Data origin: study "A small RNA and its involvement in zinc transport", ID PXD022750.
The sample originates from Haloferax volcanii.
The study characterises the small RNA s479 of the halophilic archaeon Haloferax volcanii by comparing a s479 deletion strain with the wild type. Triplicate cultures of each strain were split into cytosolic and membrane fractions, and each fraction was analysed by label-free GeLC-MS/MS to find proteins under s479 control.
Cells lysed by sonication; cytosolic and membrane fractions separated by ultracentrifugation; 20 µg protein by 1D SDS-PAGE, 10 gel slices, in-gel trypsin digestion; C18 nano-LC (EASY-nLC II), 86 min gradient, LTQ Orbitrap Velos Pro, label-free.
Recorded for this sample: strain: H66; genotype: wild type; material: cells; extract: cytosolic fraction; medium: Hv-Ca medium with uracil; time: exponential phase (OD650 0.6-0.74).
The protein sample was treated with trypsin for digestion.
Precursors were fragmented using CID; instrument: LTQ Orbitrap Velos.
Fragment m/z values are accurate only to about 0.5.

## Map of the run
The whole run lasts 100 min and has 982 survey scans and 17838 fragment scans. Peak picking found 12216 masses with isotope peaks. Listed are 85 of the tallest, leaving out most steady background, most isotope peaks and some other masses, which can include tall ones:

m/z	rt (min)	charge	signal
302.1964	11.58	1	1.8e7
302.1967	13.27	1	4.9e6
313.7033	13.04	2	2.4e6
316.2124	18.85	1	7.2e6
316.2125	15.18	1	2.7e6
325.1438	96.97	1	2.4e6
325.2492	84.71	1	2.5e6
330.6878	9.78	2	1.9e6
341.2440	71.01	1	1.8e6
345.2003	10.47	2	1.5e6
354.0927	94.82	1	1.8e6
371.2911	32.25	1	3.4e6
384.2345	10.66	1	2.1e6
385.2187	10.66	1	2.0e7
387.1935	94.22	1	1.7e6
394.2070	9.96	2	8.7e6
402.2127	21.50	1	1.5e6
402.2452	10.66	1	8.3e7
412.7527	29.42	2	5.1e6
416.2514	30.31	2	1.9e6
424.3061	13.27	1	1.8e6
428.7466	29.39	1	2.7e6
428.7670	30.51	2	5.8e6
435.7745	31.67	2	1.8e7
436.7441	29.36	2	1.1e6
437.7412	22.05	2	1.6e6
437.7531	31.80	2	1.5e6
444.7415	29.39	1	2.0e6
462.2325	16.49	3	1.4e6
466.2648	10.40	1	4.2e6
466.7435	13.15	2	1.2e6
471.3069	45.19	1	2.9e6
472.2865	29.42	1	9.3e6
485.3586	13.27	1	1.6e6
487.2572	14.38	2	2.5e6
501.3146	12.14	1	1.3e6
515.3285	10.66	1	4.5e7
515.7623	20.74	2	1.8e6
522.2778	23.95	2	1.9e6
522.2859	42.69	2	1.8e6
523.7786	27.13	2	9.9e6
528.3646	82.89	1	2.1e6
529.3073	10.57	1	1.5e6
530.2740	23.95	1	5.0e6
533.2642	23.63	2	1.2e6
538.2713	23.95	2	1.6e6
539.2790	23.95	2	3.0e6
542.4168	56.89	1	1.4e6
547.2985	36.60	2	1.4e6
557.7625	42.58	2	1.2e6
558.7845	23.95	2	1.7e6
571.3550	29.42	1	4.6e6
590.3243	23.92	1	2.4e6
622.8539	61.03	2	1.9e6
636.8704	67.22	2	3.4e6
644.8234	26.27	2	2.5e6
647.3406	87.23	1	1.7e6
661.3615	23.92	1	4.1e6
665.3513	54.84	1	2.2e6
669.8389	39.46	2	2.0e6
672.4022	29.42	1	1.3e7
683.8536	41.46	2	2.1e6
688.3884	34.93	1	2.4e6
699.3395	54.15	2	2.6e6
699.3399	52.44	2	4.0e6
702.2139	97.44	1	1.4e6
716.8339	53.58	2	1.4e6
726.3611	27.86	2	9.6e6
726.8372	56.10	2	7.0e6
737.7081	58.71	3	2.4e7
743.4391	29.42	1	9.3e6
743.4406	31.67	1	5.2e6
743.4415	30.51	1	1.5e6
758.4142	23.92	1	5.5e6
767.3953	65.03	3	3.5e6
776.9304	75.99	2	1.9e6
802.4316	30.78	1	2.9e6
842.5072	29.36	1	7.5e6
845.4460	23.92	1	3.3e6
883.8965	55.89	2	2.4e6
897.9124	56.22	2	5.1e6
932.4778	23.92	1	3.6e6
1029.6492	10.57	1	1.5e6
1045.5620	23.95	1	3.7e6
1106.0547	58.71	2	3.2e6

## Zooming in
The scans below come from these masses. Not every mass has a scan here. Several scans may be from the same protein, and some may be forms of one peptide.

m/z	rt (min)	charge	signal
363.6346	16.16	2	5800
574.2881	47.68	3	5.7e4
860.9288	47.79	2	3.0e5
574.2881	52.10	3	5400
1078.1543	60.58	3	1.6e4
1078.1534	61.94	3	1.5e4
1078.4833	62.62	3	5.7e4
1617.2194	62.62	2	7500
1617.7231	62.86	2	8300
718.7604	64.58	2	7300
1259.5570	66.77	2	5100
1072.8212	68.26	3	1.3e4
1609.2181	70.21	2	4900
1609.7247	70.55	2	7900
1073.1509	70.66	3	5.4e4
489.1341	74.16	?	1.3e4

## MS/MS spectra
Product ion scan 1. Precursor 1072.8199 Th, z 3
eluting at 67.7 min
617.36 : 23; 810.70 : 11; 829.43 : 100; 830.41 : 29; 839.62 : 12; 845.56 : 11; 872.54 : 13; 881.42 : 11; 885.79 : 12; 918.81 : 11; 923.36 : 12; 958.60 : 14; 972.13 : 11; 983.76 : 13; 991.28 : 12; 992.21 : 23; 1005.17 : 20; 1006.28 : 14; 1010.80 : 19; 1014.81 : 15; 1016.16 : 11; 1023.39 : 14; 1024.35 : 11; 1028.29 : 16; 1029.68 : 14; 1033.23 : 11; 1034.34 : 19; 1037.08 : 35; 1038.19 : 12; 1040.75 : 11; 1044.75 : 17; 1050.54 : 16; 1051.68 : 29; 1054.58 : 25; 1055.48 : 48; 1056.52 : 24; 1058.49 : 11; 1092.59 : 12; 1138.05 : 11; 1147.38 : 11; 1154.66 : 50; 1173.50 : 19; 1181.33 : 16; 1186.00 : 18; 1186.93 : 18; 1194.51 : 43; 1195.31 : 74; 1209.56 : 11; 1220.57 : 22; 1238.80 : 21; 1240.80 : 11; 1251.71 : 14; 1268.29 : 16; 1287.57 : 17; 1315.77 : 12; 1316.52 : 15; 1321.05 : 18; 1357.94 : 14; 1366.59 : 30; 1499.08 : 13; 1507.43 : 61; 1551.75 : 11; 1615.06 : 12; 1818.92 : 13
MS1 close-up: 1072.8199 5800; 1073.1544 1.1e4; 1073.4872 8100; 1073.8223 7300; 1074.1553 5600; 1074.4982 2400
Candidate: LSVSVTGAENGSGDSASLADDEPDIPDPMNAGK
P(correct): 90%
From: Type IV pilin N-terminal domain-containing protein (JK351_10340, A0A8T5CZW9)
Annotation: 617.36 -> y6, 829.43 -> y8, 1154.66 -> y11, 972.13 -> y19++, 1029.68 -> y20++, 1251.71 -> y25++, 1315.77 -> y27++, 958.60 -> b10, 1818.92 -> b20, 1138.05 -> b24++, 1194.51 -> b25++, 1507.43 -> b31++, 830.41 -> y8 13C

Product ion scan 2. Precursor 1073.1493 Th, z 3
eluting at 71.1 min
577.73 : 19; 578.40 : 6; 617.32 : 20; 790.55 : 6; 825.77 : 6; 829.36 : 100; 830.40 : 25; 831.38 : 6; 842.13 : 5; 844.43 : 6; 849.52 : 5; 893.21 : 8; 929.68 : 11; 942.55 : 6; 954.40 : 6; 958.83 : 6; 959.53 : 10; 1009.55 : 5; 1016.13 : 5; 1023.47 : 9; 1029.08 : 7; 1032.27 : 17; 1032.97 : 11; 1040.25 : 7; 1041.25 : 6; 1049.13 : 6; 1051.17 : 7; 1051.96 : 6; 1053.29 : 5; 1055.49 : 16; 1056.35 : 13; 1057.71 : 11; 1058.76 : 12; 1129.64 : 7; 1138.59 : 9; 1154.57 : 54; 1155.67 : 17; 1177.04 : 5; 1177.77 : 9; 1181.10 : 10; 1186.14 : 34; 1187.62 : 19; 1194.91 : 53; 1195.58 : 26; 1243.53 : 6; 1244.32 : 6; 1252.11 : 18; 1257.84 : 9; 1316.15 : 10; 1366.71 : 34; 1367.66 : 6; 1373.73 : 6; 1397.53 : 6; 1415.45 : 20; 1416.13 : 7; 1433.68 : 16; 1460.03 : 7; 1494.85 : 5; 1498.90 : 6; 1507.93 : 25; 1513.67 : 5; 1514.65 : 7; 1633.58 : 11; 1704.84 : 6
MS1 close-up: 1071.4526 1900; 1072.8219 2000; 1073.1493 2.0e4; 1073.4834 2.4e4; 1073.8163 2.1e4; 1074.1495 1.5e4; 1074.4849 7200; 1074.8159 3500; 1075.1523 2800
Compared with scan 1, this peptide measures about 0.99 Da heavier. Recurring here: scan 1's b25++, b31++, y6, y8, y11, y25++ and y27++.
Candidate: LSVSVTGAEN[+0.9840]GSGDSASLADDEPDIPDPMNAGK
P(correct): 95%
From: Type IV pilin N-terminal domain-containing protein (JK351_10340, A0A8T5CZW9)
Annotation: 617.32 -> y6, 829.36 -> y8, 1154.57 -> y11, 577.73 -> y11++, 1513.67 -> y14, 849.52 -> y16++, 893.21 -> y17++, 1187.62 -> y24++, 1252.11 -> y25++, 1316.15 -> y27++, 1366.71 -> y28++, 1416.13 -> y29++, 844.43 -> b9, 959.53 -> b10, 1433.68 -> b16, 1704.84 -> b19, 1032.27 -> b22++, 1138.59 -> b24++, 1194.91 -> b25++, 1415.45 -> b29++, 1507.93 -> b31++, 1049.13 -> y21-H2O++, 1023.47 -> b22-H2O++, 1129.64 -> b24-H2O++, 1186.14 -> b25-H2O++, 830.40 -> y8 13C, 1155.67 -> y11 13C

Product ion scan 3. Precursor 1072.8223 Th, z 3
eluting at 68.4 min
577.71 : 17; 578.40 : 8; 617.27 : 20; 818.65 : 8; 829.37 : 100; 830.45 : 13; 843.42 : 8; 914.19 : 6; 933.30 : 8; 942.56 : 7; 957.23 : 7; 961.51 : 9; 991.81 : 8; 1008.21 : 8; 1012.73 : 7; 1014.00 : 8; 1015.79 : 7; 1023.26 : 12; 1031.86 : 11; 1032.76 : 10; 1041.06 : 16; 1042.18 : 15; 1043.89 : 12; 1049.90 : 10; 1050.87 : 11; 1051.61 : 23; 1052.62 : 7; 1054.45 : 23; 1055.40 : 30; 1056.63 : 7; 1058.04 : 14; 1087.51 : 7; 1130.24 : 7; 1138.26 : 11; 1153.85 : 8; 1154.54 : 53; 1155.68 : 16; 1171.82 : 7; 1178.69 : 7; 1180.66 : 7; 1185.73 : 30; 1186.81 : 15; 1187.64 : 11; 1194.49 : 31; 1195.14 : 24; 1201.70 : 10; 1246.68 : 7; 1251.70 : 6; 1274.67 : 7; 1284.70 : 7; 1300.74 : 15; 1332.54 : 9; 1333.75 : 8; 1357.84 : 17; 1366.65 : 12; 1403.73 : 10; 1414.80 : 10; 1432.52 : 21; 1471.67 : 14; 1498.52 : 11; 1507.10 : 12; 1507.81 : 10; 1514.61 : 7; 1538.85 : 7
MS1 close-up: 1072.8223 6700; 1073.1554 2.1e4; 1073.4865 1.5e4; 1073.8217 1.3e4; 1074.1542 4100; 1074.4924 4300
The same precursor as scan 1. Recurring here: that scan's b24++, b25++, b31++, y6, y8, y11 and y25++.
Candidate: LSVSVTGAENGSGDSASLADDEPDIPDPMNAGK
P(correct): 90%
From: Type IV pilin N-terminal domain-containing protein (JK351_10340, A0A8T5CZW9)
Annotation: 617.27 -> y6, 829.37 -> y8, 942.56 -> y9, 1154.54 -> y11, 577.71 -> y11++, 1058.04 -> y21++, 1130.24 -> y23++, 1251.70 -> y25++, 1274.67 -> b14, 1432.52 -> b16, 1031.86 -> b22++, 1138.26 -> b24++, 1194.49 -> b25++, 1300.74 -> b27++, 1414.80 -> b29++, 1471.67 -> b30++, 1507.10 -> b31++, 843.42 -> b19-H2O++, 1185.73 -> b25-H2O++, 830.45 -> y8 13C, 1155.68 -> y11 13C

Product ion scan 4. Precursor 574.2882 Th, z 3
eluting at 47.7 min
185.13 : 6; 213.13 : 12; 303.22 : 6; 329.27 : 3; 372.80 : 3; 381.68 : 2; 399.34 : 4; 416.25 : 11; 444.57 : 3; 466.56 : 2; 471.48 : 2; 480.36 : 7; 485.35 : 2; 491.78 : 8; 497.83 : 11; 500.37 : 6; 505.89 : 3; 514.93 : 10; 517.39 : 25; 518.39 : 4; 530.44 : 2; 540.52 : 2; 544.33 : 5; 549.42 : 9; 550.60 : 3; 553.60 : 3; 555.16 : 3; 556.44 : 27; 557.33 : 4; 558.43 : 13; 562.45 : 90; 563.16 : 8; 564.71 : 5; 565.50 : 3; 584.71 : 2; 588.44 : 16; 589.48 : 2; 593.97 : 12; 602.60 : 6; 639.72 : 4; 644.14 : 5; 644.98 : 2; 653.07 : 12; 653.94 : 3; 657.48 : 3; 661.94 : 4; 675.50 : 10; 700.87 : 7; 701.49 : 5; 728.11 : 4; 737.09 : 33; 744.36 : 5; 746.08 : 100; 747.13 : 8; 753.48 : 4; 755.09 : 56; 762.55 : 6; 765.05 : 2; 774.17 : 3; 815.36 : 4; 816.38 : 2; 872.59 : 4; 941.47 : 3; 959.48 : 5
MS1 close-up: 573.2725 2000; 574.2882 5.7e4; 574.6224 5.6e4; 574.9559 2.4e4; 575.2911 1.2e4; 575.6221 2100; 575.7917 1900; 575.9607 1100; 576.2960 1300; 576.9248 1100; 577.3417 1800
Candidate: LVWTDEAGSSSATLQR
P(correct): 95%
From: Type IV pilin N-terminal domain-containing protein (JK351_10340, A0A8T5CZW9)
Annotation: 303.22 -> y2, 416.25 -> y3, 517.39 -> y4, 588.44 -> y5, 675.50 -> y6, 762.55 -> y7, 661.94 -> y13++, 755.09 -> y14++, 213.13 -> b2, 744.36 -> b6, 872.59 -> b8, 959.48 -> b9, 657.48 -> y6-H2O, 653.07 -> y13-H2O++, 746.08 -> y14-H2O++, 941.47 -> b9-H2O, 514.93 -> b10-H2O++, 558.43 -> b11-H2O++, 593.97 -> b12-H2O++, 518.39 -> y4 13C, 589.48 -> y5 13C

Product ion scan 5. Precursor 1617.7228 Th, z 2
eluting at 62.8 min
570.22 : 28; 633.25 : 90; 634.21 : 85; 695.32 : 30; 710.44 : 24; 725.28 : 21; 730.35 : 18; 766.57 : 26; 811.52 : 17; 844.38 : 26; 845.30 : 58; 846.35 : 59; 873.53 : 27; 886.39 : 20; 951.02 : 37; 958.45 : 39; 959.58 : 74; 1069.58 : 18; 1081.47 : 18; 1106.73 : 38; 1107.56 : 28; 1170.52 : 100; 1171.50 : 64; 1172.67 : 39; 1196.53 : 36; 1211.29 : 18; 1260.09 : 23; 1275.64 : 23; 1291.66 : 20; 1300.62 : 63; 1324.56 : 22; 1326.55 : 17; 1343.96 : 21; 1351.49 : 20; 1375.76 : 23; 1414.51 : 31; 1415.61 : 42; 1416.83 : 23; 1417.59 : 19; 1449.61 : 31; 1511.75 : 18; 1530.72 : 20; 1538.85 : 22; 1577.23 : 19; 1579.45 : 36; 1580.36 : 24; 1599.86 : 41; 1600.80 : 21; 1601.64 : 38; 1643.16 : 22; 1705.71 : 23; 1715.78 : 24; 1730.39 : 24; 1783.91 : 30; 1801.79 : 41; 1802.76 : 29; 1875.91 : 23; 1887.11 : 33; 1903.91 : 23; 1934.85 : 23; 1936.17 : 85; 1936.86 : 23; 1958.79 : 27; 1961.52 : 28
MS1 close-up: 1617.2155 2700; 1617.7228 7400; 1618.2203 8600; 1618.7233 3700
Candidate: LSVSVTGAEN[+0.9840]GSGDSASLADDEPDIPDPM[+15.9949]NAGK picked at isotope +1
P(correct): 60%
Alternative assignments: LSVSVTGAENGSGDSASLADDEPDIPDPM[+15.9949]N[+0.9840]AGK picked at isotope +1 (prob. 15%)
From: Type IV pilin N-terminal domain-containing protein (JK351_10340, A0A8T5CZW9), if the peptide is right
Annotation (best match): 633.25 -> y6, 845.30 -> y8, 958.45 -> y9, 1170.52 -> y11, 1414.51 -> y13, 1958.79 -> y19, 1260.09 -> y25++, 844.38 -> b9, 959.58 -> b10, 1275.64 -> b14, 1934.85 -> b21, 730.35 -> y7-H2O, 1415.61 -> b16-H2O, 1801.79 -> b20-H2O, 1171.50 -> y11 13C

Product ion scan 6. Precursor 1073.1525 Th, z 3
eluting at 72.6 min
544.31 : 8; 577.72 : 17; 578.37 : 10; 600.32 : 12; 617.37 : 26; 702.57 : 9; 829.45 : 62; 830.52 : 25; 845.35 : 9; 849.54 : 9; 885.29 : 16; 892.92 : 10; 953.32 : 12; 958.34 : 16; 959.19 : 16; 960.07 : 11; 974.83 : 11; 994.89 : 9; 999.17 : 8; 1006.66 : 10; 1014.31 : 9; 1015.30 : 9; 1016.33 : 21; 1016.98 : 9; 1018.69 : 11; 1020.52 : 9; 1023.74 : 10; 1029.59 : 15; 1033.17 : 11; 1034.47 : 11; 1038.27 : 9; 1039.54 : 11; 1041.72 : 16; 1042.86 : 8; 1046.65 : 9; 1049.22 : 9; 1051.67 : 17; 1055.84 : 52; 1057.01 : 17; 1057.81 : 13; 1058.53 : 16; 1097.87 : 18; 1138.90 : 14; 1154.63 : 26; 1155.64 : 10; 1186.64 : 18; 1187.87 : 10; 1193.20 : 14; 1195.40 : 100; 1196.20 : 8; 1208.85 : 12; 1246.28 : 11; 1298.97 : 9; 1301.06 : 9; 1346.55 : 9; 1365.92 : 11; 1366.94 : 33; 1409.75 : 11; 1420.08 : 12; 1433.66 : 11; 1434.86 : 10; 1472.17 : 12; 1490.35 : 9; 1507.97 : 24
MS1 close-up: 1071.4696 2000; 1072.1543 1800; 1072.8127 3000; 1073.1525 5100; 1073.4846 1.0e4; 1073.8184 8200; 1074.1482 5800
Candidate: LSVSVTGAEN[+0.9840]GSGDSASLADDEPDIPDPMNAGK
P(correct): 35%
From: Type IV pilin N-terminal domain-containing protein (JK351_10340, A0A8T5CZW9), if the peptide is right
Annotation: 617.37 -> y6, 829.45 -> y8, 1154.63 -> y11, 849.54 -> y16++, 892.92 -> y17++, 1029.59 -> y20++, 1366.94 -> y28++, 1433.66 -> b16, 1195.40 -> b25++, 1301.06 -> b27++, 1472.17 -> b30++, 1507.97 -> b31++, 600.32 -> y6-NH3, 1039.54 -> y10-H2O, 830.52 -> y8 13C, 1155.64 -> y11 13C, 1434.86 -> b16 13C

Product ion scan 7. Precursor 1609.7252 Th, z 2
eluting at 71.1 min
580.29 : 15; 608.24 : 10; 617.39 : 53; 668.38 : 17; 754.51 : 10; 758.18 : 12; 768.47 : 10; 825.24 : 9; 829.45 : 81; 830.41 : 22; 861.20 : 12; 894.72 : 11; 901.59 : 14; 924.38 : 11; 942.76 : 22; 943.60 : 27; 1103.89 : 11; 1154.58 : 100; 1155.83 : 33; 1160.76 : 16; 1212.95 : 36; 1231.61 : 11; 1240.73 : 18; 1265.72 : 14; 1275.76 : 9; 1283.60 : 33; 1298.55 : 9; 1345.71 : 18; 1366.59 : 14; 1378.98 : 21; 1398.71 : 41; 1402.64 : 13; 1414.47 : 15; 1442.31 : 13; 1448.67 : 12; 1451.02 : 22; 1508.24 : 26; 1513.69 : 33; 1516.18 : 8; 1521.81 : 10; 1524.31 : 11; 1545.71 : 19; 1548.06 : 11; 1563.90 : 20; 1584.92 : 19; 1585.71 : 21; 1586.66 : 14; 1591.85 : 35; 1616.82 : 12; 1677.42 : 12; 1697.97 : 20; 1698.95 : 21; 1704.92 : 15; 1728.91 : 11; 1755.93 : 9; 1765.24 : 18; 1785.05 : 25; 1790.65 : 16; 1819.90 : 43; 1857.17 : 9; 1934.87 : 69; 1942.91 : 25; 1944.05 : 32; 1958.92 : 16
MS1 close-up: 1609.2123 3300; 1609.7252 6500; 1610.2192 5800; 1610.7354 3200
Candidate: LSVSVTGAEN[+0.9840]GSGDSASLADDEPDIPDPMNAGK picked at isotope +1
P(correct): 90%
From: Type IV pilin N-terminal domain-containing protein (JK351_10340, A0A8T5CZW9)
Annotation: 617.39 -> y6, 829.45 -> y8, 1154.58 -> y11, 1283.60 -> y12, 1398.71 -> y13, 1513.69 -> y14, 1697.97 -> y16, 1942.91 -> y19, 1366.59 -> y28++, 1160.76 -> b13, 1275.76 -> b14, 1704.92 -> b19, 1819.90 -> b20, 1934.87 -> b21, 1265.72 -> y12-H2O, 1345.71 -> b15-NH3, 1616.82 -> b18-NH3, 830.41 -> y8 13C, 1698.95 -> y16 13C, 1944.05 -> y19 13C

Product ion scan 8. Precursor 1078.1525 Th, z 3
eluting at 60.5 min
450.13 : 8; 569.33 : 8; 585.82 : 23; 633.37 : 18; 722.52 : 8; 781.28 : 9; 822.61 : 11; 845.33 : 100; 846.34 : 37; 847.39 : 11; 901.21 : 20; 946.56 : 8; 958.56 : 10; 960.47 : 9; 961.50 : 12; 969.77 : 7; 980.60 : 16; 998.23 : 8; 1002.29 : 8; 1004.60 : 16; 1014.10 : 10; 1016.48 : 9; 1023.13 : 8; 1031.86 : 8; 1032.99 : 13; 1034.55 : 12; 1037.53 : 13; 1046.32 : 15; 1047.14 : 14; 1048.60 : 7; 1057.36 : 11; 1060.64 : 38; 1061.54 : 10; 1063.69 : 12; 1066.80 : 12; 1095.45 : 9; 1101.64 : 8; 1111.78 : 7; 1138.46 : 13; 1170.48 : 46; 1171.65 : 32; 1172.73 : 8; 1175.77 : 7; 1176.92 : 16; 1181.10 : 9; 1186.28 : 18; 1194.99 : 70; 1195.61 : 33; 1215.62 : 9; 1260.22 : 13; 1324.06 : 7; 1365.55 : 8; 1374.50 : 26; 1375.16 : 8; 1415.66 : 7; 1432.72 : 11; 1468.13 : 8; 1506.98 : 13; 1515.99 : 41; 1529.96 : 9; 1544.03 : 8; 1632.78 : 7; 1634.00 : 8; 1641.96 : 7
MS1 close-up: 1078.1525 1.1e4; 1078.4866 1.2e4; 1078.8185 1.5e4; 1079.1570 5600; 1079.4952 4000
Compared with scan 3, the neutral mass is about 15.99 Da heavier. The peaks in common include that scan's b16 and b22++. Moved by the same mass, divided by the ion's charge: that scan's y6 to 633.37, y8 to 845.33, y11 to 1170.48, y11++ to 585.82.
Candidate: LSVSVTGAENGSGDSASLADDEPDIPDPM[+15.9949]NAGK
P(correct): 90%
From: Type IV pilin N-terminal domain-containing protein (JK351_10340, A0A8T5CZW9)
Annotation: 633.37 -> y6, 845.33 -> y8, 1170.48 -> y11, 585.82 -> y11++, 1037.53 -> y20++, 1374.50 -> y28++, 1432.72 -> b16, 1632.78 -> b18, 1031.86 -> b22++, 1544.03 -> b32++, 569.33 -> b6-H2O, 1023.13 -> b22-H2O++, 901.21 -> y17++ or b20-H2O++, 1138.46 -> y23++ or b24++, 1194.99 -> y24++ or b25++, 846.34 -> y8 13C, 1171.65 -> y11 13C

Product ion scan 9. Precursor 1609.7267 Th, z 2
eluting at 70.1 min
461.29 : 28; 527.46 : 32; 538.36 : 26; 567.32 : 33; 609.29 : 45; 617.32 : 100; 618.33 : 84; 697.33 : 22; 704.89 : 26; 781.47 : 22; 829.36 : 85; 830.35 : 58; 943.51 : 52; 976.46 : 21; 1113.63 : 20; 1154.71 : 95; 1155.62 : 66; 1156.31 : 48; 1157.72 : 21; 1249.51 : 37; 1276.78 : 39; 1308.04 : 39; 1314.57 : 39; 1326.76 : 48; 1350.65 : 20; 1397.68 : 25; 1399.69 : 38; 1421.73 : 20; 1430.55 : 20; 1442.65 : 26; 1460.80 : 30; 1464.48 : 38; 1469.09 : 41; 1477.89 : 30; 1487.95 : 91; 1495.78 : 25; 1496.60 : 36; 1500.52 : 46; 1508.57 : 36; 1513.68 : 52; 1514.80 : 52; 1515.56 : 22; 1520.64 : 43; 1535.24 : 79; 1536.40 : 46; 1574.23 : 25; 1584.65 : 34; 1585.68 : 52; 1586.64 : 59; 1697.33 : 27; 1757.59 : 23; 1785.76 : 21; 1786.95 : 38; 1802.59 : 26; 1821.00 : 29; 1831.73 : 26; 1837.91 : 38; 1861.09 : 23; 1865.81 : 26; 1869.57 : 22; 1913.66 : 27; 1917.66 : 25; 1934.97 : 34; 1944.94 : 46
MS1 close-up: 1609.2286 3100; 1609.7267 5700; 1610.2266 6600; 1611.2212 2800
Candidate: LSVSVTGAEN[+0.9840]GSGDSASLADDEPDIPDPMNAGK picked at isotope +1
P(correct): 35%
Alternative assignments: LSVSVTGAENGSGDSASLADDEPDIPDPMN[+0.9840]AGK picked at isotope +1 (prob. 20%)
From: Type IV pilin N-terminal domain-containing protein (JK351_10340, A0A8T5CZW9), if the peptide is right
Annotation (best match): 617.32 -> y6, 829.36 -> y8, 1154.71 -> y11, 1513.68 -> y14, 1584.65 -> y15, 1520.64 -> b17, 1934.97 -> b21, 697.33 -> b8-H2O, 830.35 -> y8 13C, 1155.62 -> y11 13C, 1514.80 -> y14 13C

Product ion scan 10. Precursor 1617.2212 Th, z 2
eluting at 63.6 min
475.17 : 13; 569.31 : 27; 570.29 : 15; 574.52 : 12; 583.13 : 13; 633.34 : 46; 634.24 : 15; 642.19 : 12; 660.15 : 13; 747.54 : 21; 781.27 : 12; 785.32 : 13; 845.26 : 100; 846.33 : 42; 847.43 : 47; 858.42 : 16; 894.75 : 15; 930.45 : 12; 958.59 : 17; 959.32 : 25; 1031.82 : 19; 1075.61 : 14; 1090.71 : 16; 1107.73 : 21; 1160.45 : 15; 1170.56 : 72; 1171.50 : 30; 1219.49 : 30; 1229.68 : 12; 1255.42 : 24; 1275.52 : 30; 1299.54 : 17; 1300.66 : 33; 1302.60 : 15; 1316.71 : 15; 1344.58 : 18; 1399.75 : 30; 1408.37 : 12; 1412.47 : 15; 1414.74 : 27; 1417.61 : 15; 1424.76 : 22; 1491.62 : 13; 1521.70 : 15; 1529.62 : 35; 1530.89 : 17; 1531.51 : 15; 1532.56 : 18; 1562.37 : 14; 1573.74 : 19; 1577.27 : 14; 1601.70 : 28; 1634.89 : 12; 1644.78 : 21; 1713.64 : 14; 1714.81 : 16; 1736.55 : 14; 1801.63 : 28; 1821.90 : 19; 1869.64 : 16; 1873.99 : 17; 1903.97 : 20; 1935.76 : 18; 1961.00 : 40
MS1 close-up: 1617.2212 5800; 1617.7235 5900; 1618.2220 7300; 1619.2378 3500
Against scan 8, this peptide measures about 0.99 Da heavier. Recurring here: scan 8's y6, y8 and y11.
Candidate: LSVSVTGAEN[+0.9840]GSGDSASLADDEPDIPDPM[+15.9949]NAGK
P(correct): 85%
From: Type IV pilin N-terminal domain-containing protein (JK351_10340, A0A8T5CZW9)
Annotation: 633.34 -> y6, 845.26 -> y8, 958.59 -> y9, 1170.56 -> y11, 1299.54 -> y12, 1414.74 -> y13, 1529.62 -> y14, 1713.64 -> y16, 959.32 -> b10, 1160.45 -> b13, 1275.52 -> b14, 569.31 -> b6-H2O, 1344.58 -> b15-H2O, 1075.61 -> a12, 634.24 -> y6 13C, 846.33 -> y8 13C, 1171.50 -> y11 13C, 1714.81 -> y16 13C

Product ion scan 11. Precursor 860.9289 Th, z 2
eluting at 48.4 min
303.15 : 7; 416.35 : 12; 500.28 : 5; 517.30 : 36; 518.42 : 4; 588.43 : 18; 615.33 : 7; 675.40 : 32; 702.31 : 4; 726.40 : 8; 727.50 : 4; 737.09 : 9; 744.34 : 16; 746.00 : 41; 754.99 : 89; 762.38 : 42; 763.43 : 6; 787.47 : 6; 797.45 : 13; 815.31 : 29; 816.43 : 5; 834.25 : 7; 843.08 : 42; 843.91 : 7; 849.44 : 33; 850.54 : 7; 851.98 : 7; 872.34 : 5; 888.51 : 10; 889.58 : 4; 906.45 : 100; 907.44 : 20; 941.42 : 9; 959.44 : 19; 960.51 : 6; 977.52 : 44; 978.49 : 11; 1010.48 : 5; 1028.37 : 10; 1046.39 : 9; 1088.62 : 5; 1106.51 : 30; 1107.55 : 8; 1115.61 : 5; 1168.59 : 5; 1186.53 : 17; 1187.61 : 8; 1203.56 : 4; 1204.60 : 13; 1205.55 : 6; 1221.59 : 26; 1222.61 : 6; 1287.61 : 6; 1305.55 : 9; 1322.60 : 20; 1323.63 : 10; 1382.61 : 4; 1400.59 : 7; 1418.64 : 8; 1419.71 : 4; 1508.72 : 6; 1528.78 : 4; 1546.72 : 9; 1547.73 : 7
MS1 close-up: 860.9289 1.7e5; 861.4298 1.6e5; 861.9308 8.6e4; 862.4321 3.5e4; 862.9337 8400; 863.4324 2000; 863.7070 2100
The same neutral mass as scan 4, at another charge. Shared peaks include that scan's b9, y2, y3, y4, y5, y6, y7 and y14++.
Candidate: LVWTDEAGSSSATLQR
P(correct): 95%
From: Type IV pilin N-terminal domain-containing protein (JK351_10340, A0A8T5CZW9)
Annotation: 303.15 -> y2, 416.35 -> y3, 517.30 -> y4, 588.43 -> y5, 675.40 -> y6, 762.38 -> y7, 849.44 -> y8, 906.45 -> y9, 977.52 -> y10, 1106.51 -> y11, 1221.59 -> y12, 1322.60 -> y13, 1508.72 -> y14, 754.99 -> y14++, 615.33 -> b5, 744.34 -> b6, 815.31 -> b7, 872.34 -> b8, 959.44 -> b9, 1046.39 -> b10, 1204.60 -> b12, 1305.55 -> b13, 1418.64 -> b14, 1546.72 -> b15, 888.51 -> y9-H2O, 1088.62 -> y11-H2O, 1203.56 -> y12-H2O, 746.00 -> y14-H2O++, 726.40 -> b6-H2O, 797.45 -> b7-H2O, 941.42 -> b9-H2O, 1028.37 -> b10-H2O, 1115.61 -> b11-H2O, 1186.53 -> b12-H2O, 1287.61 -> b13-H2O, 1400.59 -> b14-H2O, 1528.78 -> b15-H2O, 787.47 -> a7, 851.98 -> precursor-H2O++, 518.42 -> y4 13C, 727.50 -> b6-H2O 13C, 763.43 -> y7 13C, 816.43 -> b7 13C, 850.54 -> y8 13C, 889.58 -> y9-H2O 13C, 907.44 -> y9 13C, 978.49 -> y10 13C, 1107.55 -> y11 13C, 1187.61 -> b12-H2O 13C, 1205.55 -> b12 13C, 1222.61 -> y12 13C, 1323.63 -> y13 13C, 1419.71 -> b14 13C, 1547.73 -> b15 13C

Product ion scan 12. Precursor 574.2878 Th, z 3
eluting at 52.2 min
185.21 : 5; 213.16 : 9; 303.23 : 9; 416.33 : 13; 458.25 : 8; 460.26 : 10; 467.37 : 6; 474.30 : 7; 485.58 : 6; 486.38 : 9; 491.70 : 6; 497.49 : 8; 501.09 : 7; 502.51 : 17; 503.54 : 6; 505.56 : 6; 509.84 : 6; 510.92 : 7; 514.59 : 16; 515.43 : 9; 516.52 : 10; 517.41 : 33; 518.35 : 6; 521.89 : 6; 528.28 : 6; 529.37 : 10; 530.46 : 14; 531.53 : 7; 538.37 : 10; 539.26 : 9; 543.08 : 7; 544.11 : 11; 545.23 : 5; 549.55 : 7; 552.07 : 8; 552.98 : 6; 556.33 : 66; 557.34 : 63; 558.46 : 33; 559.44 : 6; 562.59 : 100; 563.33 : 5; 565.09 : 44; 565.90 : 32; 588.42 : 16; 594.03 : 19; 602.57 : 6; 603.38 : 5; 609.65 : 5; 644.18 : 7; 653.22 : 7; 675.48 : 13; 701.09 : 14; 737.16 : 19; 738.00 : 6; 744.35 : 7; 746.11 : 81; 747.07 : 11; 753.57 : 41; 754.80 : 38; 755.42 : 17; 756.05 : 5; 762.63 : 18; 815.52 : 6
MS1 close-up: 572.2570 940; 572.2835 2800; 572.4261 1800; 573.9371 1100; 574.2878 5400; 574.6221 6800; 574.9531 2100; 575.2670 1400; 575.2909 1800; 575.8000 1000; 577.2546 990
The same precursor as scan 4, but 4 min later. Recurring here: that scan's b2, b6, y2, y3, y4, y5, y6 and y7.
Candidate: LVWTDEAGSSSATLQR
P(correct): 95%
From: Type IV pilin N-terminal domain-containing protein (JK351_10340, A0A8T5CZW9)
Annotation: 303.23 -> y2, 416.33 -> y3, 517.41 -> y4, 588.42 -> y5, 675.48 -> y6, 762.63 -> y7, 213.16 -> b2, 744.35 -> b6, 815.52 -> b7, 594.03 -> b12-H2O++, 701.09 -> b14-H2O++, 185.21 -> a2, 518.35 -> y4 13C

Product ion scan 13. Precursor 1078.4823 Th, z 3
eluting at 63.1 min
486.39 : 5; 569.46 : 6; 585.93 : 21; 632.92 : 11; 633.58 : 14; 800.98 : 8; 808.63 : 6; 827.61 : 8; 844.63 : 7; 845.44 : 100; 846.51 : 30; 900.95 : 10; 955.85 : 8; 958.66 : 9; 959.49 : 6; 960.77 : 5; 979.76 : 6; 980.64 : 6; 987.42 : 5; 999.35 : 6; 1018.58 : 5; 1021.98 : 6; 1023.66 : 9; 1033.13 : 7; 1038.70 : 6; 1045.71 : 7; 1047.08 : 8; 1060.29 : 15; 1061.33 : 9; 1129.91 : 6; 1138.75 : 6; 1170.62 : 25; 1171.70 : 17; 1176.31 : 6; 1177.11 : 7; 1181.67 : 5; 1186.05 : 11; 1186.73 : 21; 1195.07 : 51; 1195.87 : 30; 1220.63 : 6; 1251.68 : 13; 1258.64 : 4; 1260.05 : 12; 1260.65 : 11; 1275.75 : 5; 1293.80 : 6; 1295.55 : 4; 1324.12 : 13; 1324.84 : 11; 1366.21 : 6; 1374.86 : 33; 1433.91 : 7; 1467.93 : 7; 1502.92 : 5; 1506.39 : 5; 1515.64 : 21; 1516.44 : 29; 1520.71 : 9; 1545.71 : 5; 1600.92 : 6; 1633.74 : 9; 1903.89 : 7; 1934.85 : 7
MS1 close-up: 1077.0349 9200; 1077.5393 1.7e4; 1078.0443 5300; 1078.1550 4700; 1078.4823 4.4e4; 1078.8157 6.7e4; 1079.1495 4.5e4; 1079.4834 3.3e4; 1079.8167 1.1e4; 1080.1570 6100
Same neutral mass as scan 10, in a different charge state. Shared peaks include that scan's b14, y6, y8, y9 and y11.
Candidate: LSVSVTGAEN[+0.9840]GSGDSASLADDEPDIPDPM[+15.9949]NAGK
P(correct): 95%
From: Type IV pilin N-terminal domain-containing protein (JK351_10340, A0A8T5CZW9)
Annotation: 633.58 -> y6, 845.44 -> y8, 958.66 -> y9, 1170.62 -> y11, 585.93 -> y11++, 1600.92 -> y15, 800.98 -> y15++, 900.95 -> y17++, 1260.05 -> y25++, 1295.55 -> y26++, 1324.12 -> y27++, 1374.86 -> y28++, 1467.93 -> y30++, 486.39 -> b5, 844.63 -> b9, 1275.75 -> b14, 1433.91 -> b16, 1520.71 -> b17, 1633.74 -> b18, 1934.85 -> b21, 1195.07 -> b25++, 1515.64 -> b31++, 569.46 -> b6-H2O, 1258.64 -> b14-NH3, 808.63 -> b18-H2O++, 1023.66 -> b22-H2O++, 1186.05 -> b25-H2O++, 846.51 -> y8 13C, 1171.70 -> y11 13C

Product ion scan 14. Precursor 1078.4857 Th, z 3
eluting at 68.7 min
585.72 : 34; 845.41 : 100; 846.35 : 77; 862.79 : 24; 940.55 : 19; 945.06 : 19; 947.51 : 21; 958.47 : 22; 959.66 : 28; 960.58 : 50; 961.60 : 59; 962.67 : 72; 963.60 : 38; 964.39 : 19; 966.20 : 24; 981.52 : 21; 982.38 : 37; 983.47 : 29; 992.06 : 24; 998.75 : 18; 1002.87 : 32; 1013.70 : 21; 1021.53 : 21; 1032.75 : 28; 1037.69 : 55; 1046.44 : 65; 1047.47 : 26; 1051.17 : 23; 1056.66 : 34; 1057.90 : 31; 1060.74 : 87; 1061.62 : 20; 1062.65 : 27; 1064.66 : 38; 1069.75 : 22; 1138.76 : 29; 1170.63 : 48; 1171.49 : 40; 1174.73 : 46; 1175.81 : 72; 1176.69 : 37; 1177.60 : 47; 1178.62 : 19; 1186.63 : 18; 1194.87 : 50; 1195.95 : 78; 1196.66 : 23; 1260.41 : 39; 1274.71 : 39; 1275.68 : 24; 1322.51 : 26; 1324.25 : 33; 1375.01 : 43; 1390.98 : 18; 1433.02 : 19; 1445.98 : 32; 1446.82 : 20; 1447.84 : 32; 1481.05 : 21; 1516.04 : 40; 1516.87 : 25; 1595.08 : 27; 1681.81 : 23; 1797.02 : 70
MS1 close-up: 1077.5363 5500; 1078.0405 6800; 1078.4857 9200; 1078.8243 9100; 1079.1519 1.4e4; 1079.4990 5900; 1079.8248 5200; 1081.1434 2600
The same neutral mass as scan 10, in a different charge state, but 5 min later. The peaks in common include scan 10's y8, y9 and y11.
Candidate: LSVSVTGAEN[+0.9840]GSGDSASLADDEPDIPDPM[+15.9949]NAGK
P(correct): 80%
From: Type IV pilin N-terminal domain-containing protein (JK351_10340, A0A8T5CZW9), if the peptide is right
Annotation: 845.41 -> y8, 958.47 -> y9, 1170.63 -> y11, 1037.69 -> y20++, 1195.95 -> y24++, 1260.41 -> y25++, 1324.25 -> y27++, 1375.01 -> y28++, 1032.75 -> b22++, 1138.76 -> b24++, 1516.04 -> b31++, 940.55 -> y9-H2O, 1171.49 -> y11 13C

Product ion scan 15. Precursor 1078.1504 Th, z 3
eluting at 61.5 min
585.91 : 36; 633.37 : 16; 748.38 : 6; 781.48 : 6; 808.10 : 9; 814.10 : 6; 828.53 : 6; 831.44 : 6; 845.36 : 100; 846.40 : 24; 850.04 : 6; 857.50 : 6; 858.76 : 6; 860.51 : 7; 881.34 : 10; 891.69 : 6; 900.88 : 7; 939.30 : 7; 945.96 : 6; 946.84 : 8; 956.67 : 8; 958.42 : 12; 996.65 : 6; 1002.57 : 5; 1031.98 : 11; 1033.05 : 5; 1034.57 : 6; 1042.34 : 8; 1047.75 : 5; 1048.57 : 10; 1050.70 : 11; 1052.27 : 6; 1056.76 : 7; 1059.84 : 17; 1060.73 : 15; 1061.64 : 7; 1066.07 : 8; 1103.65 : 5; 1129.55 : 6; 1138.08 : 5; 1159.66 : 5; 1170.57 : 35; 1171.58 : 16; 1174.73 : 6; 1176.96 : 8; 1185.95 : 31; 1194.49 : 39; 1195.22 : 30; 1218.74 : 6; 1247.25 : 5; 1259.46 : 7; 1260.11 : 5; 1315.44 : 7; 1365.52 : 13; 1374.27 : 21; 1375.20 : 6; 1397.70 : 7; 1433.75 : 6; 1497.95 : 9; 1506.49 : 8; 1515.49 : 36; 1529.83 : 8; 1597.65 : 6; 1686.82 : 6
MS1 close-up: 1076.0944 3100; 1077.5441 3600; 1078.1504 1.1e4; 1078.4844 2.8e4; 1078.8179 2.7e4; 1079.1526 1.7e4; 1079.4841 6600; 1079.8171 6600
The same precursor as scan 8. Shared peaks include that scan's b22++, y6, y8, y11, y11++ and y28++.
Candidate: LSVSVTGAENGSGDSASLADDEPDIPDPM[+15.9949]NAGK
P(correct): 90%
From: Type IV pilin N-terminal domain-containing protein (JK351_10340, A0A8T5CZW9)
Annotation: 633.37 -> y6, 748.38 -> y7, 845.36 -> y8, 1170.57 -> y11, 585.91 -> y11++, 1529.83 -> y14, 857.50 -> y16++, 1066.07 -> y21++, 1195.22 -> y24++, 1259.46 -> y25++, 1374.27 -> y28++, 1159.66 -> b13, 1031.98 -> b22++, 1194.49 -> b25++, 1515.49 -> b31++, 808.10 -> b18-H2O++, 1686.82 -> b19-NH3, 1506.49 -> b31-H2O++, 958.42 -> y9 or b10, 1185.95 -> b25-H2O++ or y24-H2O++, 1365.52 -> y28-NH3++ or y28-H2O++, 846.40 -> y8 13C, 1171.58 -> y11 13C

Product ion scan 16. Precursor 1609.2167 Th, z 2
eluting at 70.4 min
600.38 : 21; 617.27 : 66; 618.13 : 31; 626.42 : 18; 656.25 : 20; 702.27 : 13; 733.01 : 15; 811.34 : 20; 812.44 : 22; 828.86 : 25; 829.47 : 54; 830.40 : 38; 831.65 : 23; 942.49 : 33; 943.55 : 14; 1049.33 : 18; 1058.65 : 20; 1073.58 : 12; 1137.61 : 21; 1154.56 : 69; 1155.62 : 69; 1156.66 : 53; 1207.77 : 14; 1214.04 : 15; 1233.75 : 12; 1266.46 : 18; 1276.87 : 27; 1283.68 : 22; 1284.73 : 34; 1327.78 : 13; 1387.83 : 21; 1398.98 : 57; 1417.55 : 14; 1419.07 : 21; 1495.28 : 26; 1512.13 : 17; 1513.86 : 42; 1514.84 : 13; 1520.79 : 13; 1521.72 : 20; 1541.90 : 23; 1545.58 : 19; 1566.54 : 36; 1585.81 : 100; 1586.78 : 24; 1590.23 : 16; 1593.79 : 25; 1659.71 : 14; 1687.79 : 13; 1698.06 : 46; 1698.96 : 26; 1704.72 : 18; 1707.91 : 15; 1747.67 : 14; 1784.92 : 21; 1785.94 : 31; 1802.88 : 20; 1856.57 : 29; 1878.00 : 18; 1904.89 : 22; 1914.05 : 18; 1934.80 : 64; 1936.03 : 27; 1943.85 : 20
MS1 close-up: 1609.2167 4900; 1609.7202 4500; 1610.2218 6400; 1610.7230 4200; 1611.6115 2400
Candidate: not identified

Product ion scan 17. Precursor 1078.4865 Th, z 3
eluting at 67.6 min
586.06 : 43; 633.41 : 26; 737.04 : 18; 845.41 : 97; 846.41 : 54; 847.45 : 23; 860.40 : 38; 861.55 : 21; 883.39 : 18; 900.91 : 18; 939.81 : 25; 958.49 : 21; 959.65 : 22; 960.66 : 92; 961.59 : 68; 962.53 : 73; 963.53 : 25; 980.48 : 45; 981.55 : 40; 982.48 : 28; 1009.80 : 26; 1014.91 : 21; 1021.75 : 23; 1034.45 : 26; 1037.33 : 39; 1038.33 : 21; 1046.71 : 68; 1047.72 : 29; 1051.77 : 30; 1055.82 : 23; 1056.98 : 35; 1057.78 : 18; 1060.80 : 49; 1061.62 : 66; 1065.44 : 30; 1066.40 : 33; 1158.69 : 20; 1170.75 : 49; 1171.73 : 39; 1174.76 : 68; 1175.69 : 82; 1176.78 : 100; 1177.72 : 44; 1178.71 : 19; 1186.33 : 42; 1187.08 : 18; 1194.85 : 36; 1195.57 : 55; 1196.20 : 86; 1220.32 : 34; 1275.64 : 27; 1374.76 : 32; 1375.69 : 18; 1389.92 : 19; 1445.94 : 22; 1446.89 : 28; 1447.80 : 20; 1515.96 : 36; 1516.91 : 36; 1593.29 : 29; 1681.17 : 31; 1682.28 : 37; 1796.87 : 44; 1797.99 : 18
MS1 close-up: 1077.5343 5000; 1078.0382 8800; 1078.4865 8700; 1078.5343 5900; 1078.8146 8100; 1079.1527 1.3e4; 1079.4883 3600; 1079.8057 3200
Same neutral mass as scan 10, in a different charge state, but 4 min later. The peaks in common include scan 10's b14, y6, y8, y9 and y11.
Candidate: LSVSVTGAEN[+0.9840]GSGDSASLADDEPDIPDPM[+15.9949]NAGK
P(correct): 75%
From: Type IV pilin N-terminal domain-containing protein (JK351_10340, A0A8T5CZW9), if the peptide is right
Annotation: 633.41 -> y6, 845.41 -> y8, 958.49 -> y9, 1170.75 -> y11, 586.06 -> y11++, 900.91 -> y17++, 1037.33 -> y20++, 1066.40 -> y21++, 1374.76 -> y28++, 1275.64 -> b14, 1515.96 -> b31++, 846.41 -> y8 13C, 1171.73 -> y11 13C

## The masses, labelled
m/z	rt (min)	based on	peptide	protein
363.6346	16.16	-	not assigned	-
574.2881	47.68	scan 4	LVWTDEAGSSSATLQR	Type IV pilin N-terminal domain-containing protein (A0A8T5CZW9)
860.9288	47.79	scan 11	LVWTDEAGSSSATLQR	Type IV pilin N-terminal domain-containing protein (A0A8T5CZW9)
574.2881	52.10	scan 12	LVWTDEAGSSSATLQR	Type IV pilin N-terminal domain-containing protein (A0A8T5CZW9)
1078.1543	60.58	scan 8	LSVSVTGAENGSGDSASLADDEPDIPDPM[+15.9949]NAGK	Type IV pilin N-terminal domain-containing protein (A0A8T5CZW9)
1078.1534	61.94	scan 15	LSVSVTGAENGSGDSASLADDEPDIPDPM[+15.9949]NAGK	Type IV pilin N-terminal domain-containing protein (A0A8T5CZW9)
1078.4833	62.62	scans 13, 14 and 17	LSVSVTGAEN[+0.9840]GSGDSASLADDEPDIPDPM[+15.9949]NAGK	Type IV pilin N-terminal domain-containing protein (A0A8T5CZW9)
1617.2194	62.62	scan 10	LSVSVTGAEN[+0.9840]GSGDSASLADDEPDIPDPM[+15.9949]NAGK	Type IV pilin N-terminal domain-containing protein (A0A8T5CZW9)
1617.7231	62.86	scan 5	LSVSVTGAEN[+0.9840]GSGDSASLADDEPDIPDPM[+15.9949]NAGK picked at isotope +1 (uncertain)	Type IV pilin N-terminal domain-containing protein (A0A8T5CZW9), if the peptide is right
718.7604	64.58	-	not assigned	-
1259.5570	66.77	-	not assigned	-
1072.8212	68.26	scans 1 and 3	LSVSVTGAENGSGDSASLADDEPDIPDPMNAGK	Type IV pilin N-terminal domain-containing protein (A0A8T5CZW9)
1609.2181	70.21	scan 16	not assigned	-
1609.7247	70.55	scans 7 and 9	LSVSVTGAEN[+0.9840]GSGDSASLADDEPDIPDPMNAGK picked at isotope +1	Type IV pilin N-terminal domain-containing protein (A0A8T5CZW9)
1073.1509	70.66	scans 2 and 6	LSVSVTGAEN[+0.9840]GSGDSASLADDEPDIPDPMNAGK	Type IV pilin N-terminal domain-containing protein (A0A8T5CZW9)
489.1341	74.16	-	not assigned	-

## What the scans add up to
- Scans 1, 2, 3, 4, 7, 8, 10, 11, 12, 13 and 15: 2 peptides of Type IV pilin N-terminal domain-containing protein (JK351_10340, A0A8T5CZW9). These scans cover residues 89-121 and 152-167 of its 173 residues. Scans 5, 6, 9, 14 and 17 may belong here too.